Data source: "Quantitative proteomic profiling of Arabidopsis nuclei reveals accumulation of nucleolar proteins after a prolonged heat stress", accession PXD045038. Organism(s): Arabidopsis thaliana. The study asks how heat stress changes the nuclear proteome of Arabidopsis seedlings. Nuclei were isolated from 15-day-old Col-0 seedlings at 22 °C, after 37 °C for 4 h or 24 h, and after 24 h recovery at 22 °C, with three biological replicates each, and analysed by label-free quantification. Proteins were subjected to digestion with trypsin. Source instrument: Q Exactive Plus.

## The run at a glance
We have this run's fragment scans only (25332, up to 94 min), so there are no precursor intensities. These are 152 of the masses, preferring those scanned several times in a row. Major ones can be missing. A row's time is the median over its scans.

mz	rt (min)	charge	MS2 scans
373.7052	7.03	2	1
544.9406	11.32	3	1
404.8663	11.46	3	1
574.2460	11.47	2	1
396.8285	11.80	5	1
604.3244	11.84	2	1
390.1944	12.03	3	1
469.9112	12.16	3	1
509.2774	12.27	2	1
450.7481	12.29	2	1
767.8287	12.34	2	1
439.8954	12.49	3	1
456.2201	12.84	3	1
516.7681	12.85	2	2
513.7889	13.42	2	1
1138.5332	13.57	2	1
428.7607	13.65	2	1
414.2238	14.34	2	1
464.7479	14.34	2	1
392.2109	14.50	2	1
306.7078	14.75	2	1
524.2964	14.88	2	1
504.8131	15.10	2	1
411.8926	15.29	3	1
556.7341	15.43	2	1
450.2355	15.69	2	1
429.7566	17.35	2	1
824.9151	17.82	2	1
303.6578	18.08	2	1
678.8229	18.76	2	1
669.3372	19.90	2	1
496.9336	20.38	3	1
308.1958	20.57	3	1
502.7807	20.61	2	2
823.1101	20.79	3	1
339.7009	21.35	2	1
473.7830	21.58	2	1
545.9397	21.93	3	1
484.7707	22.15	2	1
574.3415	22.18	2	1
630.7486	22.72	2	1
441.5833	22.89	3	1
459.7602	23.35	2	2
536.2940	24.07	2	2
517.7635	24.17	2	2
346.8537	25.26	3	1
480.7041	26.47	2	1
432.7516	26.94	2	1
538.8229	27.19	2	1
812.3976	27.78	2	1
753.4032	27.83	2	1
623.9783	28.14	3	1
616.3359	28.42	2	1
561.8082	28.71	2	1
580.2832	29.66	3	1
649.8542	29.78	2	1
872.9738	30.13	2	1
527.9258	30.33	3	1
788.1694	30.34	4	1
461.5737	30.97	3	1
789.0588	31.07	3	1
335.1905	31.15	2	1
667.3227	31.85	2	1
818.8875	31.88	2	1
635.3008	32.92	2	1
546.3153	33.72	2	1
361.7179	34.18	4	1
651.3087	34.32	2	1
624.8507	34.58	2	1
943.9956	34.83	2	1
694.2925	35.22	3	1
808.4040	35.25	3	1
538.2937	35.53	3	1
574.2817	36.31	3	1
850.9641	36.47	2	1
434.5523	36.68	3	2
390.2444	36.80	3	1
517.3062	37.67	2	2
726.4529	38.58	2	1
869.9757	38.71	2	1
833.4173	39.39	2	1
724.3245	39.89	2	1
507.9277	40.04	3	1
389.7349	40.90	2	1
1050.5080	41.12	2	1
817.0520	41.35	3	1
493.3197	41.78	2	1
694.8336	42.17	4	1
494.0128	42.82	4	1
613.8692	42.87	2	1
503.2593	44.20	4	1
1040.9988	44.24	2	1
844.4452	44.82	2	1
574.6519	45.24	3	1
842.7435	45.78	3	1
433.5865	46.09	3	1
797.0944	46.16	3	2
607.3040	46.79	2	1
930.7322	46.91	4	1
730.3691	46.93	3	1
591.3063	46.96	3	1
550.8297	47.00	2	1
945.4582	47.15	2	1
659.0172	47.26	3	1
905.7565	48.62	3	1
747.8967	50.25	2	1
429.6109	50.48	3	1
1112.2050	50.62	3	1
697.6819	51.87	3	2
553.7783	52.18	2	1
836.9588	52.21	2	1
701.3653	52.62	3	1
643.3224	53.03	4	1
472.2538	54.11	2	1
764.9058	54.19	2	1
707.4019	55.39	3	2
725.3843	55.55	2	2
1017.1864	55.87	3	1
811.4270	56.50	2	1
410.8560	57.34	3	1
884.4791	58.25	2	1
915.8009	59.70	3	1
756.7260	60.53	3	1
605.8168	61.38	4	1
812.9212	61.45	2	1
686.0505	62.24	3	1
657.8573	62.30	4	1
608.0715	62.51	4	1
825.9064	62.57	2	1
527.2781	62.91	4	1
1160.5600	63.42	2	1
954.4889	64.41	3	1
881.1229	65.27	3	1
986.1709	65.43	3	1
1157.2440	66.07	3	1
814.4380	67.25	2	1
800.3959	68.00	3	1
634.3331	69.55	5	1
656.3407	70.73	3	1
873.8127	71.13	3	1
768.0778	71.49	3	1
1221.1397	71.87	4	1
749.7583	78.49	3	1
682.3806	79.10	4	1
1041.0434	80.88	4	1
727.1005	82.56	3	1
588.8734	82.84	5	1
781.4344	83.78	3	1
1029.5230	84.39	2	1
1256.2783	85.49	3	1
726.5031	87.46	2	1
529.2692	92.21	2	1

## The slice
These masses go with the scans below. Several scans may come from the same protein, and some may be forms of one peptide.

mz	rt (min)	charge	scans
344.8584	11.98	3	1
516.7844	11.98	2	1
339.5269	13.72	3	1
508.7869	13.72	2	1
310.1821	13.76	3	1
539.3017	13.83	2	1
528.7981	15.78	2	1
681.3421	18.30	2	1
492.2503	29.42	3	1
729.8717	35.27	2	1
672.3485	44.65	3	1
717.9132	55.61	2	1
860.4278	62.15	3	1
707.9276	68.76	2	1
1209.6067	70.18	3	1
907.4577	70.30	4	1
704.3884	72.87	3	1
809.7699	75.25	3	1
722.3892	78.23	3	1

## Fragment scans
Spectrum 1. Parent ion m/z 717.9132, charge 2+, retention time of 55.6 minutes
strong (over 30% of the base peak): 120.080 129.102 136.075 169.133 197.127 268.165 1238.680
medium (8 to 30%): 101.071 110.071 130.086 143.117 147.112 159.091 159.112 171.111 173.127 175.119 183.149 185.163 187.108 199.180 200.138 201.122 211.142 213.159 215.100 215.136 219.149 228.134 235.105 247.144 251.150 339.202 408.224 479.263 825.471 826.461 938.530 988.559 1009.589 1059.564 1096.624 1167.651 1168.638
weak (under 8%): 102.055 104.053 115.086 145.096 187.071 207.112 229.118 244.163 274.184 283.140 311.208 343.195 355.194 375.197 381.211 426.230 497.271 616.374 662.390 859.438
Proposed sequence: PVAASAIYFLNLR
Estimated confidence: 99%
Alternative assignments: none in contention
From: AP-2 complex subunit mu (AP2M, O23140)
Annotated peaks: immonium F at 120.080, immonium Y at 136.075, int VA-CO at 143.117, a2 at 169.133, int VA at 171.111, y1 at 175.119, b2 at 197.127, int LN-CO at 200.138, int LN at 228.134, b3 at 268.165, a4 at 311.208, b4 at 339.202, int ASAI at 343.195, b5-H2O at 408.224, b5 at 426.230, b6-H2O at 479.263, b6 at 497.271, y5 at 662.390, y6 at 825.471, y7 at 938.530, y8 at 1009.589, y9 at 1096.624, y10 at 1167.651, y11 at 1238.680

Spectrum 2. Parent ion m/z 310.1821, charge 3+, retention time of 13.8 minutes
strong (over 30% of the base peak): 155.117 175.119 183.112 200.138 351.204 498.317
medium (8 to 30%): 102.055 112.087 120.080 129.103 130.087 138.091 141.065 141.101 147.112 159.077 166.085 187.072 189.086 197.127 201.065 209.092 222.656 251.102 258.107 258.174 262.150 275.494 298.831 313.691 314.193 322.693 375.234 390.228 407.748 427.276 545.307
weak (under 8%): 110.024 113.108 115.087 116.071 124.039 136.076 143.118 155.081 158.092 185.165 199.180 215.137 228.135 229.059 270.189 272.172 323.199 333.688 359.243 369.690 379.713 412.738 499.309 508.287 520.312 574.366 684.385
Proposed sequence: NLGEALRR
Estimated confidence: 99%
Alternative assignments: none in contention
From: Pyridoxal 5'-phosphate synthase subunit PDX1.3 (PDX13, Q8L940) (or a close relative)
Annotated peaks: immonium E at 102.055, immonium R-NH3 at 112.087, y1-NH3 at 158.092, int GE-CO at 159.077, y1 at 175.119, int GE at 187.072, a2 at 200.138, y3++ at 222.656, b2 at 228.135, int GEA at 258.107, y4++ at 258.174, y5-H2O++ at 313.691, y2-NH3 at 314.193, y5++ at 322.693, y6++ at 351.204, y7++ at 407.748, y3-NH3 at 427.276, y4-NH3 at 498.317, y6-NH3 at 684.385

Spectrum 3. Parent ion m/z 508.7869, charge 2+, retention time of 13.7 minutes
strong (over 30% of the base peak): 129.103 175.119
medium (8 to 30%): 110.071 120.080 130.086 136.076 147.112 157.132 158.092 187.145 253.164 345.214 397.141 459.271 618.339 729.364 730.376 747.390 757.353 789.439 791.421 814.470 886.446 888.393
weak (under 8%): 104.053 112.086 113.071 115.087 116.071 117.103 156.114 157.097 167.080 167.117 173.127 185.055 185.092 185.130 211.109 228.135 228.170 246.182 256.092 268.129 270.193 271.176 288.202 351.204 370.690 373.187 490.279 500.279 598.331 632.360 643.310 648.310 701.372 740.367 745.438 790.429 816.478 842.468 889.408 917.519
Proposed sequence: IREGAAMIR
Estimated confidence: 99%
Alternative assignments: none in contention
From: Pyridoxal 5'-phosphate synthase subunit PDX1.3 (PDX13, Q8L940) (or a close relative)
Annotated peaks: immonium M at 104.053, immonium R-NH3 at 112.086, y1-NH3 at 158.092, y1 at 175.119, b2-NH3 at 253.164, b2 at 270.193, y2-NH3 at 271.176, y2 at 288.202, y4 at 490.279, precursor-NH3++ at 500.279, b6 at 598.331, y6 at 618.339, a7 at 701.372, b7 at 729.364, y7 at 747.390, b8 at 842.468, y8-NH3 at 886.446

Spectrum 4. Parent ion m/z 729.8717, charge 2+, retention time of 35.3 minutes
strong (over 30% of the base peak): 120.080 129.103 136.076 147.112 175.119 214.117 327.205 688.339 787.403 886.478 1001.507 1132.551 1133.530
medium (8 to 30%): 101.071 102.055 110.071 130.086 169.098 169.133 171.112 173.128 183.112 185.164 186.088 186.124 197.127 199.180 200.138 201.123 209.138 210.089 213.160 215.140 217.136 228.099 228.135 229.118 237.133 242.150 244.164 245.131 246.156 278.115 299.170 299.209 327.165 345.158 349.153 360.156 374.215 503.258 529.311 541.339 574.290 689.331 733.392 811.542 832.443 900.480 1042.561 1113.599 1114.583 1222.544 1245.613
Proposed sequence: GGVIMDVVNAEQAR
Estimated confidence: 99%
Alternative assignments: none in contention
From: Pyridoxal 5'-phosphate synthase subunit PDX1.3 (PDX13, Q8L940) (or a close relative)
Annotated peaks: immonium Q at 101.071, immonium E at 102.055, y1 at 175.119, int VI-CO at 185.164, int NA at 186.088, a3 at 186.124, int VI at 213.160, b3 at 214.117, int IM-CO at 217.136, int IM at 245.131, y2 at 246.156, a4 at 299.209, b4 at 327.205, y3 at 374.215, y4 at 503.258, y5 at 574.290, y6 at 688.339, y7 at 787.403, y8 at 886.478, y9 at 1001.507, y10 at 1132.551, y11 at 1245.613

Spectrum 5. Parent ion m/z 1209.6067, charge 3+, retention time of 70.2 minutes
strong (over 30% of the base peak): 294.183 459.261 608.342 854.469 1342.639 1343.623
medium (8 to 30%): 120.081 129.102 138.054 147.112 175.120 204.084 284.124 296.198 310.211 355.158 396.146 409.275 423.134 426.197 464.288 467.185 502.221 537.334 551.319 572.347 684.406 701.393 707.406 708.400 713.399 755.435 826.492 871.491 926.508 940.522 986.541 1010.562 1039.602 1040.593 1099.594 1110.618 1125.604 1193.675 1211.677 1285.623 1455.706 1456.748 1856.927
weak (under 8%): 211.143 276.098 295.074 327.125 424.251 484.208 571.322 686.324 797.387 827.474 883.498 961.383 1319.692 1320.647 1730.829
Proposed sequence: LPVVQFAAGGVATPADAALM(+15.99)M(+15.99)QLGC(+57.02)DGVFVGSGIFK
Estimated confidence: 99%
Alternative assignments: none in contention
From: Pyridoxal 5'-phosphate synthase subunit PDX1.3 (PDX13, Q8L940)
Annotated peaks: immonium F at 120.081, y1-H2O at 129.102, y1 at 147.112, b2 at 211.143, int M(+15.99)Q at 276.098, int PAD at 284.124, y2 at 294.183, int M(+15.99)M(+15.99) at 295.074, int PVV at 296.198, b3 at 310.211, int PADA at 355.158, b4 at 409.275, int M(+15.99)M(+15.99)Q at 423.134, int PVVQ at 424.251, int PADAA at 426.197, y4 at 464.288, b5 at 537.334, y5 at 551.319, int PVVQF at 571.322, y6 at 608.342, b6 at 684.406, y7 at 707.406, b7 at 755.435, b8 at 826.492, y8 at 854.469, b9 at 883.498, b10 at 940.522, y10 at 1010.562, b11 at 1039.602, b12 at 1110.618, y11 at 1125.604, b13-H2O at 1193.675, b13 at 1211.677, y12 at 1285.623, y13 at 1342.639, y14 at 1455.706, y16 at 1730.829

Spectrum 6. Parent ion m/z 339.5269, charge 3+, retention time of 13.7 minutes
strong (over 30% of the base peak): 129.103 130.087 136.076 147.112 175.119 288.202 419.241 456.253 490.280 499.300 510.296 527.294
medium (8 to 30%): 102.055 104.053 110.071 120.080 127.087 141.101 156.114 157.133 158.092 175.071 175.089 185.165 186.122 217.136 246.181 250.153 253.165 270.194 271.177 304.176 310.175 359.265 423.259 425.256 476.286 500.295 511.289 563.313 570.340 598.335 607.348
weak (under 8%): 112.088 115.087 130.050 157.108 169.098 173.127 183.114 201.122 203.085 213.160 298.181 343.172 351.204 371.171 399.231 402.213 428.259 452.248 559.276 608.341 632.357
Same neutral mass as scan 3, in a different charge state and at about the same time. The peaks in common include scan 3's b2, b6, y1, y2 and y4.
Proposed sequence: IREGAAMIR
Estimated confidence: 99%
Alternative assignments: none in contention
From: Pyridoxal 5'-phosphate synthase subunit PDX1.3 (PDX13, Q8L940) (or a close relative)
Annotated peaks: immonium E at 102.055, immonium M at 104.053, immonium R-NH3 at 112.088, b2-NH3++ at 127.087, y1-H2O at 157.108, y1-NH3 at 158.092, int AM-CO at 175.089, y1 at 175.119, int AM at 203.085, b2-NH3 at 253.165, b2 at 270.194, y2-NH3 at 271.177, y2 at 288.202, int REG at 343.172, b3 at 399.231, y3-NH3 at 402.213, y3 at 419.241, a4 at 428.259, y8++ at 452.248, b4 at 456.253, y4 at 490.280, a5 at 499.300, b5 at 527.294, b6 at 598.335

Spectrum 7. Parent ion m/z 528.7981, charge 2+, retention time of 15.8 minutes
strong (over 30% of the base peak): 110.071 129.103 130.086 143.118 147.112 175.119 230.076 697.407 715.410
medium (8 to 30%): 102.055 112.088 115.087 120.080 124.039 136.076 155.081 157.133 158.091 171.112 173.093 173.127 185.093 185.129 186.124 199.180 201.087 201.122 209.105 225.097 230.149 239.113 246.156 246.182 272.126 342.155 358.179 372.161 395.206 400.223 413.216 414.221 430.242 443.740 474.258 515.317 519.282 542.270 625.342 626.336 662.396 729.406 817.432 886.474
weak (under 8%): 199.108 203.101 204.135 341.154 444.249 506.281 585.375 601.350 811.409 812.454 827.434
Proposed sequence: AVSHFPTAVK
Estimated confidence: 99%
Alternative assignments: none in contention
From: Uncharacterized protein (C24_LOCUS1658, A0A5S9UQ30)
Annotated peaks: immonium H at 110.071, immonium F at 120.080, y1-H2O at 129.103, y1-NH3 at 130.086, a2 at 143.118, y1 at 147.112, b2 at 171.112, a3 at 230.149, y2 at 246.182, b4 at 395.206, y7++ at 400.223, y8++ at 443.740, y5 at 515.317, b5 at 542.270, b8 at 811.409, y8 at 886.474

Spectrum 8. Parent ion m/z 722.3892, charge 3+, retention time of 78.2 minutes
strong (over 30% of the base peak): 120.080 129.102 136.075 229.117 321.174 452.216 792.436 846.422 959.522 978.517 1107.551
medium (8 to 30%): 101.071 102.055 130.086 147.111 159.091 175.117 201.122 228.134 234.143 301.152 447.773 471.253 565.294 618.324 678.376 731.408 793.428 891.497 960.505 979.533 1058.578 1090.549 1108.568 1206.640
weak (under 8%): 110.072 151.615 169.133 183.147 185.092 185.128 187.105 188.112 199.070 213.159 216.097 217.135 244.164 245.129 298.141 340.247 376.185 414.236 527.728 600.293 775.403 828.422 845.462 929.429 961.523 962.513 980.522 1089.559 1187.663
Proposed sequence: KNEVFLDIVESVNLLMSSK
Estimated confidence: 99%
Alternative assignments: none in contention
From: AP-2 complex subunit mu (AP2M, O23140)
Annotated peaks: immonium E at 102.055, immonium F at 120.080, y1-H2O at 129.102, y1-NH3 at 130.086, y1 at 147.111, int SV at 187.105, int EV-CO at 201.122, int IV at 213.159, int LM-CO at 217.135, int NL at 228.134, int EV at 229.117, y2 at 234.143, int LM at 245.129, b5-NH3++ at 301.152, y3 at 321.174, int EVF at 376.185, y4 at 452.216, b4 at 471.253, y5 at 565.294, b5 at 618.324, y6 at 678.376, b6 at 731.408, y7-NH3 at 775.403, y7 at 792.436, b7-H2O at 828.422, b7 at 846.422, y8 at 891.497, b8 at 959.522, y9-H2O at 960.505, y9 at 978.517, b9 at 1058.578, y10-H2O at 1089.559, y10-NH3 at 1090.549, y10 at 1107.551, y11 at 1206.640

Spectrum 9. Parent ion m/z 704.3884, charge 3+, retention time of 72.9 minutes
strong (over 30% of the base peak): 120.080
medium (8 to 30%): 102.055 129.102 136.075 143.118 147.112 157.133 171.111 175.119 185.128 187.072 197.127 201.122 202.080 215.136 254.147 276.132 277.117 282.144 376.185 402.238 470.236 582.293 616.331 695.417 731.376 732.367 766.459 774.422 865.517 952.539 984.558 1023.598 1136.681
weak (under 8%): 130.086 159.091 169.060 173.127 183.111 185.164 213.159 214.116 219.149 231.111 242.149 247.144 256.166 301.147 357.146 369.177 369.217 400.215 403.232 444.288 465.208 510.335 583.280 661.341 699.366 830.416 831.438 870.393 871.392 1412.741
Proposed sequence: EGLSNVVFEIASVANAHLLK
Estimated confidence: 99%
Alternative assignments: none in contention
From: At1g62730 (At1g62730, Q9SI77)
Annotated peaks: a1 at 102.055, immonium F at 120.080, y1-H2O at 129.102, y1-NH3 at 130.086, int GL-CO at 143.118, y1 at 147.112, int IA-CO at 157.133, b2-H2O at 169.060, int GL at 171.111, int LS-CO at 173.127, int LS-H2O at 183.111, int IA at 185.128, b2 at 187.072, int LS at 201.122, int SN at 202.080, int NV at 214.116, int VF-CO at 219.149, int VF at 247.144, int FE at 277.117, b3-H2O at 282.144, int SNV at 301.147, b4-H2O at 369.177, int VFE at 376.185, int SNVV at 400.215, y4 at 510.335, b6-H2O at 582.293, b6-NH3 at 583.280, y6 at 695.417, b7 at 699.366, y7 at 766.459, y8 at 865.517, y9 at 952.539, y10 at 1023.598, y11 at 1136.681

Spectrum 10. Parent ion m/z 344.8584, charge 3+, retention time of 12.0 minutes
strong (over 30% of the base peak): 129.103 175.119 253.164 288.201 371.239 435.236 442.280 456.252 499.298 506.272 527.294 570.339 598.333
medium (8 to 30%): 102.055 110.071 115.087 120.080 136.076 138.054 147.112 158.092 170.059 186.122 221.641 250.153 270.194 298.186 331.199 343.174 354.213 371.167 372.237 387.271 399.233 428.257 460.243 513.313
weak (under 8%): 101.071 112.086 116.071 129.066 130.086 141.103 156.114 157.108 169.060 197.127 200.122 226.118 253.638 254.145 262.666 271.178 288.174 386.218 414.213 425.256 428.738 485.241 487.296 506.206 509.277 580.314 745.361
Compared with scan 3, the neutral mass is about 15.99 Da heavier. Recurring here: scan 3's b2, b6, y1 and y2. Shifted by that mass: that scan's b7 to 745.361, y4 to 506.272.
Proposed sequence: IREGAAM(+15.99)IR
Estimated confidence: 99%
Alternative assignments: none in contention
From: Pyridoxal 5'-phosphate synthase subunit PDX1.3 (PDX13, Q8L940) (or a close relative)
Annotated peaks: int GA-CO at 101.071, immonium E at 102.055, immonium R-NH3 at 112.086, int GA at 129.066, y1-H2O at 157.108, y1-NH3 at 158.092, y1 at 175.119, b3++ at 200.122, y4-CH4SO++ at 221.641, b2-NH3 at 253.164, y4++ at 253.638, b2 at 270.194, y2-NH3 at 271.178, y2 at 288.201, a3 at 371.239, b3 at 399.233, a4 at 428.257, y3 at 435.236, b4 at 456.252, y8++ at 460.243, a5 at 499.298, y4 at 506.272, b5-H2O at 509.277, y5-CH4SO at 513.313, b5 at 527.294, b6-H2O at 580.314, b6 at 598.333, b7 at 745.361

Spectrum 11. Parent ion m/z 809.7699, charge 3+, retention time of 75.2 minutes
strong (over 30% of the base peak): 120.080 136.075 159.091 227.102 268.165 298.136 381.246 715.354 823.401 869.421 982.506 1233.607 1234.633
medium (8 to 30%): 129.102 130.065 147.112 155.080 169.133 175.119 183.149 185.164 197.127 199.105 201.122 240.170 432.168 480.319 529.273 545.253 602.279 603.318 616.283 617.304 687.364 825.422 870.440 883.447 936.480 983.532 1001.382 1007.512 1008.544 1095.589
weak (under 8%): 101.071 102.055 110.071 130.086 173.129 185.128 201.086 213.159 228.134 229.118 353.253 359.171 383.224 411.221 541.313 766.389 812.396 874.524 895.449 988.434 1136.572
Proposed sequence: unknown

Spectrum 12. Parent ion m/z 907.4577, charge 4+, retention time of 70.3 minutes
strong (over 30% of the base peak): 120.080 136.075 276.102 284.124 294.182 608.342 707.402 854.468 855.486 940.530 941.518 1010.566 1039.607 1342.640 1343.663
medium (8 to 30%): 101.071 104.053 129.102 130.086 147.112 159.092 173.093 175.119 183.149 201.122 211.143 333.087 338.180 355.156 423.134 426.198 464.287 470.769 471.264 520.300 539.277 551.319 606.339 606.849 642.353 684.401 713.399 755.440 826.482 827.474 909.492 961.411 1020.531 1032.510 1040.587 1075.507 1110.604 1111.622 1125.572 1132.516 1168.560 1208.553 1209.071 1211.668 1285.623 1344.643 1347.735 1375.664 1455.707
The same neutral mass as scan 5, at another charge and at about the same time. Shared peaks include that scan's y5, y6, y7, y8, y10, y12, y13 and y14.
Proposed sequence: LPVVQFAAGGVATPADAALM(+15.99)M(+15.99)QLGC(+57.02)DGVFVGSGIFK
Estimated confidence: 99%
Alternative assignments: none in contention
From: Pyridoxal 5'-phosphate synthase subunit PDX1.3 (PDX13, Q8L940)
Annotated peaks: immonium Q at 101.071, immonium M at 104.053, immonium F at 120.080, y1-H2O at 129.102, y1-NH3 at 130.086, y1 at 147.112, int AT at 173.093, a2 at 183.149, b2 at 211.143, int M(+15.99)Q at 276.102, int PAD at 284.124, y2 at 294.182, int GC(+57.02)D at 333.087, int M(+15.99)M(+15.99)Q at 423.134, int PADAA at 426.198, y4 at 464.287, int PADAAL at 539.277, y5 at 551.319, y6 at 608.342, b6 at 684.401, y7 at 707.402, b7 at 755.440, b8 at 826.482, y8 at 854.468, b10 at 940.530, y10 at 1010.566, b11 at 1039.607, y11 at 1125.572, y23++ at 1208.553, b13 at 1211.668, y12 at 1285.623, y13 at 1342.640, y14 at 1455.707

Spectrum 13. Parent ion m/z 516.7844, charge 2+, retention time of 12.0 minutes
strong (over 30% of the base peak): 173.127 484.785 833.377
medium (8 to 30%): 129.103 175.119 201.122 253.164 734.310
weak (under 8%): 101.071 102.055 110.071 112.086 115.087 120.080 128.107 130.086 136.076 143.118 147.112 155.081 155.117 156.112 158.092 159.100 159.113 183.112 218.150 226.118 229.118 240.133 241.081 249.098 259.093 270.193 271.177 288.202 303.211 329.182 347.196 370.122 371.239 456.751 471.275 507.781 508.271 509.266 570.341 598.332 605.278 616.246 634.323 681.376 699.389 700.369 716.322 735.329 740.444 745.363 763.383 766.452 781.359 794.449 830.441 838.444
Same neutral mass as scan 10, in a different charge state and at about the same time. Shared peaks include scan 10's b2, b6, b7, y1 and y2.
Proposed sequence: IREGAAM(+15.99)IR
Estimated confidence: 90%
Alternative assignments: none in contention
From: Pyridoxal 5'-phosphate synthase subunit PDX1.3 (PDX13, Q8L940) (or a close relative)
Annotated peaks: immonium E at 102.055, immonium R-NH3 at 112.086, y1-NH3 at 158.092, y1 at 175.119, b2-NH3 at 253.164, b2 at 270.193, y2-NH3 at 271.177, y2 at 288.202, a3 at 371.239, precursor-CH4SO++ at 484.785, precursor-H2O++ at 507.781, precursor-NH3++ at 508.271, a6 at 570.341, b6 at 598.332, y6 at 634.323, b7 at 745.363, y7 at 763.383, b8-CH4SO at 794.449

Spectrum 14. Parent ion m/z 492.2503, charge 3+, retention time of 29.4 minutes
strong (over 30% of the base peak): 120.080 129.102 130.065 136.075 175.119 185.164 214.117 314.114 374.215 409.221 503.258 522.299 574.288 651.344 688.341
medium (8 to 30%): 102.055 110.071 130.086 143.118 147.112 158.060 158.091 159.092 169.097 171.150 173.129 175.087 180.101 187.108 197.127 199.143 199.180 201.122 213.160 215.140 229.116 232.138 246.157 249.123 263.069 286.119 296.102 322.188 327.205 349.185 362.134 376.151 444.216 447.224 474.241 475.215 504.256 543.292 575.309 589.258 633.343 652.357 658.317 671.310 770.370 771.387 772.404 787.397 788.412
Compared with scan 4, the neutral mass is about 16.00 Da heavier. The peaks in common include scan 4's b3, b4, y1, y2, y3, y4 and y5.
Proposed sequence: GGVIM(+15.99)DVVNAEQAR
Estimated confidence: 99%
Alternative assignments: none in contention
From: Pyridoxal 5'-phosphate synthase subunit PDX1.3 (PDX13, Q8L940) (or a close relative)
Annotated peaks: immonium E at 102.055, y1-NH3 at 158.091, y1 at 175.119, b3 at 214.117, y2 at 246.157, b4 at 327.205, y3 at 374.215, b5 at 474.241, y4 at 503.258, y5 at 574.288, b6 at 589.258, y6-NH3 at 671.310, b7 at 688.341, y7-NH3 at 770.370, b8 at 787.397

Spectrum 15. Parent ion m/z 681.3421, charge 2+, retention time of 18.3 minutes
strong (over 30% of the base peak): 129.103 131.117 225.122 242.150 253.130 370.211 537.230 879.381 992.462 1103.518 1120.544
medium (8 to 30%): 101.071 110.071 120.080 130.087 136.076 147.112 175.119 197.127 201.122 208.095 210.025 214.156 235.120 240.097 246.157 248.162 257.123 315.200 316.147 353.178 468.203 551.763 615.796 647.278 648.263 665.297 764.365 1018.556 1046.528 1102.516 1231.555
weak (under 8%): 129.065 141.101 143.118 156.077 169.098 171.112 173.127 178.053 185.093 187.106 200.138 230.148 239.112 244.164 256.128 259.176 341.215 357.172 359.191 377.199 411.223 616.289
Proposed sequence: LQQLDVQC(+57.02)ETK
Estimated confidence: 99%
Alternative assignments: none in contention
From: Hypersensitive-induced response protein 3 (HIR3, Q9SRH6)
Annotated peaks: immonium Q at 101.071, y1-H2O at 129.103, y1-NH3 at 130.087, y1 at 147.112, a2 at 214.156, b2-NH3 at 225.122, y2-H2O at 230.148, b2 at 242.150, y2 at 248.162, int QQ at 257.123, b3-NH3 at 353.178, y3-H2O at 359.191, b3 at 370.211, y3 at 377.199, y4 at 537.230, y9-H2O++ at 551.763, y10-H2O++ at 615.796, y10-NH3++ at 616.289, y5-H2O at 647.278, y5-NH3 at 648.263, y5 at 665.297, y6 at 764.365, y7 at 879.381, y8 at 992.462, y9-H2O at 1102.516, y9-NH3 at 1103.518, y9 at 1120.544, y10-NH3 at 1231.555

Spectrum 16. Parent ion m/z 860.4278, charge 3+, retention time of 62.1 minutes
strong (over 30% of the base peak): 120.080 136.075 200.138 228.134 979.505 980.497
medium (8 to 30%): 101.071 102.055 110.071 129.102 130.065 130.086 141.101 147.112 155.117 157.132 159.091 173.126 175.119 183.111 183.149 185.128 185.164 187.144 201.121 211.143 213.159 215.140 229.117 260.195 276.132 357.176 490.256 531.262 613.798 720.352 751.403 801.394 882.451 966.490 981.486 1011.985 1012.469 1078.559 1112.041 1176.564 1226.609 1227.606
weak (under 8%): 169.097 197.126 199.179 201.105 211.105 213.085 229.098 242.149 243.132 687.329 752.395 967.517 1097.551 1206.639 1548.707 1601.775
Proposed sequence: SWTRPPIQMEFQVPMFTASGLR
Estimated confidence: 90%
Alternative assignments: none in contention
From: AP-2 complex subunit mu (AP2M, O23140)
Annotated peaks: immonium Q at 101.071, immonium E at 102.055, immonium F at 120.080, immonium W at 159.091, y1 at 175.119, y9++ at 490.256, b4 at 531.262, b10++ at 613.798, b11++ at 687.329, y7 at 751.403, y8 at 882.451, y9 at 979.505, y10 at 1078.559, b9 at 1097.551, y11 at 1206.639, b10 at 1226.609, b10 M+1 at 1227.606

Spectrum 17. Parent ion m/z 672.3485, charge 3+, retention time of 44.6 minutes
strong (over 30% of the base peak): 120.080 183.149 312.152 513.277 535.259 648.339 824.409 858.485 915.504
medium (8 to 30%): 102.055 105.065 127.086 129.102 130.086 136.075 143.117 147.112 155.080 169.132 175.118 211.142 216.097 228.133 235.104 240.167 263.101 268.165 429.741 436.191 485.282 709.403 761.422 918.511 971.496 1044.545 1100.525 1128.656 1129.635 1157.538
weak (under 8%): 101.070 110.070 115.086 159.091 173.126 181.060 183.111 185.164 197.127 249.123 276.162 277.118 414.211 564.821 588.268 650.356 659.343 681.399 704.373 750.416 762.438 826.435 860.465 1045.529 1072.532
Proposed sequence: RGEAVPVDFEGPILVC(+57.02)TR
Estimated confidence: 99%
Alternative assignments: none in contention
From: Uncharacterized protein (C24_LOCUS1658, A0A5S9UQ30)
Annotated peaks: immonium E at 102.055, immonium F at 120.080, int GP-CO at 127.086, int GP at 155.080, int VP-CO at 169.132, y1 at 175.118, int PI-CO at 183.149, int VP at 197.127, int PI at 211.142, int DF-CO at 235.104, int FE-CO at 249.123, int DF at 263.101, int AVP at 268.165, y2 at 276.162, int FE at 277.118, int PVD at 312.152, b4 at 414.211, y7++ at 429.741, y3 at 436.191, a5 at 485.282, b5 at 513.277, y4 at 535.259, y5 at 648.339, a7 at 681.399, b7 at 709.403, y6 at 761.422, b8 at 824.409, y7 at 858.485, y8 at 915.504, b9 at 971.496, y9 at 1044.545, a10 at 1072.532, b10 at 1100.525, b11 at 1157.538

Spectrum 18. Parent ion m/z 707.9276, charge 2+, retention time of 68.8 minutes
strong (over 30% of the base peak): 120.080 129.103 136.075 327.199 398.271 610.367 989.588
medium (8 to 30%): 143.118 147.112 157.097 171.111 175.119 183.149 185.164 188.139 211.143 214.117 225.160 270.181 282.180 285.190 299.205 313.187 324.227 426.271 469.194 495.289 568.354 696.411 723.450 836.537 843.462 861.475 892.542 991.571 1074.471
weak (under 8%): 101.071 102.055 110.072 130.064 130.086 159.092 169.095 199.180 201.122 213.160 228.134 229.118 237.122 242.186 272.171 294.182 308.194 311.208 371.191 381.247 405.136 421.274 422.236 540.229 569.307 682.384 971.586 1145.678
Proposed sequence: GVLGVPPLLFQFK
Estimated confidence: 99%
Alternative assignments: none in contention
From: At1g62730 (At1g62730, Q9SI77)
Annotated peaks: immonium Q at 101.071, immonium F at 120.080, a2 at 129.103, y1-NH3 at 130.086, y1 at 147.112, b2 at 157.097, a3 at 242.186, b3 at 270.181, y2 at 294.182, a4 at 299.205, int PPL at 308.194, int PLL at 324.227, b4 at 327.199, y3 at 422.236, b5 at 426.271, y8++ at 495.289, y4 at 569.307, y5 at 682.384, int PPLLFQ at 696.411, y7 at 892.542, y8 at 989.588, y10 at 1145.678
Likely interfering peptide: QLEDALTGMDLVIIPAGIPR (3+), giving y1 at 175.119, y2 at 272.171, b3 at 371.191, y6 at 610.367, y7 at 723.450, y8 at 836.537, b10 at 1074.471

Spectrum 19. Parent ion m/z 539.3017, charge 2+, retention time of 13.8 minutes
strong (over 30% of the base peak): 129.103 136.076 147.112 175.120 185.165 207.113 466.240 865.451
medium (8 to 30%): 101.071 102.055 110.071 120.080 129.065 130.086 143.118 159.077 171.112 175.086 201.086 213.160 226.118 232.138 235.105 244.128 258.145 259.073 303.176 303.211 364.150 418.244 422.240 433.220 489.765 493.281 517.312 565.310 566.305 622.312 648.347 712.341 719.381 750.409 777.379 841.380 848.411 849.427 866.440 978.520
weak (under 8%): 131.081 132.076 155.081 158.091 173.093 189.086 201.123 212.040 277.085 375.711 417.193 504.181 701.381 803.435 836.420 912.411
Proposed sequence: VLDKEAFQK
Estimated confidence: 99%
Alternative assignments: none in contention
From: Uncharacterized protein (C24_LOCUS1658, A0A5S9UQ30)
Annotated peaks: immonium Q at 101.071, immonium E at 102.055, immonium F at 120.080, y1-H2O at 129.103, y1-NH3 at 130.086, y1 at 147.112, a2 at 185.165, b2 at 213.160, y2-NH3 at 258.145, y6++ at 375.711, y3 at 422.240, y7++ at 433.220, b8++ at 466.240, y8++ at 489.765, y4 at 493.281, y5 at 622.312, y6 at 750.409, b7 at 803.435, y7-NH3 at 848.411, y7 at 865.451, y8 at 978.520

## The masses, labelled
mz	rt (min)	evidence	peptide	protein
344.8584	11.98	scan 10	IREGAAM(+15.99)IR	PDX13 (or a close relative)
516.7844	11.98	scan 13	IREGAAM(+15.99)IR	PDX13 (or a close relative)
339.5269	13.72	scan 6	IREGAAMIR	PDX13 (or a close relative)
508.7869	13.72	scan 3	IREGAAMIR	PDX13 (or a close relative)
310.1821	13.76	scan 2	NLGEALRR	PDX13 (or a close relative)
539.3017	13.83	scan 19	VLDKEAFQK	Uncharacterized protein (A0A5S9UQ30)
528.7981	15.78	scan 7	AVSHFPTAVK	Uncharacterized protein (A0A5S9UQ30)
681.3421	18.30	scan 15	LQQLDVQC(+57.02)ETK	HIR3
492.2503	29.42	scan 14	GGVIM(+15.99)DVVNAEQAR	PDX13 (or a close relative)
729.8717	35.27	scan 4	GGVIMDVVNAEQAR	PDX13 (or a close relative)
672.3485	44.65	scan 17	RGEAVPVDFEGPILVC(+57.02)TR	Uncharacterized protein (A0A5S9UQ30)
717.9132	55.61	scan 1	PVAASAIYFLNLR	AP2M
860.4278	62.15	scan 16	SWTRPPIQMEFQVPMFTASGLR	AP2M
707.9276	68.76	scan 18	GVLGVPPLLFQFK	At1g62730 (Q9SI77)
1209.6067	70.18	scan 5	LPVVQFAAGGVATPADAALM(+15.99)M(+15.99)QLGC(+57.02)DGVFVGSGIFK	PDX13
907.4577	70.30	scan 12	LPVVQFAAGGVATPADAALM(+15.99)M(+15.99)QLGC(+57.02)DGVFVGSGIFK	PDX13
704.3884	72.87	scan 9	EGLSNVVFEIASVANAHLLK	At1g62730 (Q9SI77)
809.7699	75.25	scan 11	not assigned	-
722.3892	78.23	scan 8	KNEVFLDIVESVNLLMSSK	AP2M

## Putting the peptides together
- Scans 1, 8 and 16: 3 peptides of AP-2 complex subunit mu (AP2M, O23140). These scans cover residues 2-14, 177-195 and 386-407 of its 438 residues.
- Scans 2, 3, 4, 5, 6, 10, 12, 13 and 14: 4 peptides of Pyridoxal 5'-phosphate synthase subunit PDX1.3 (PDX13, Q8L940). These scans cover residues 35-48, 147-163 and 221-256 of its 309 residues. 3 of the peptides could also come from a close relative.
- Scans 7, 17 and 19: 3 peptides of Uncharacterized protein (C24_LOCUS1658, A0A5S9UQ30). These scans cover residues 82-99, 190-198 and 266-275 of its 648 residues.
- Scans 9 and 18: 2 peptides of At1g62730 (At1g62730, Q9SI77). These scans cover residues 219-238 and 282-294 of its 304 residues.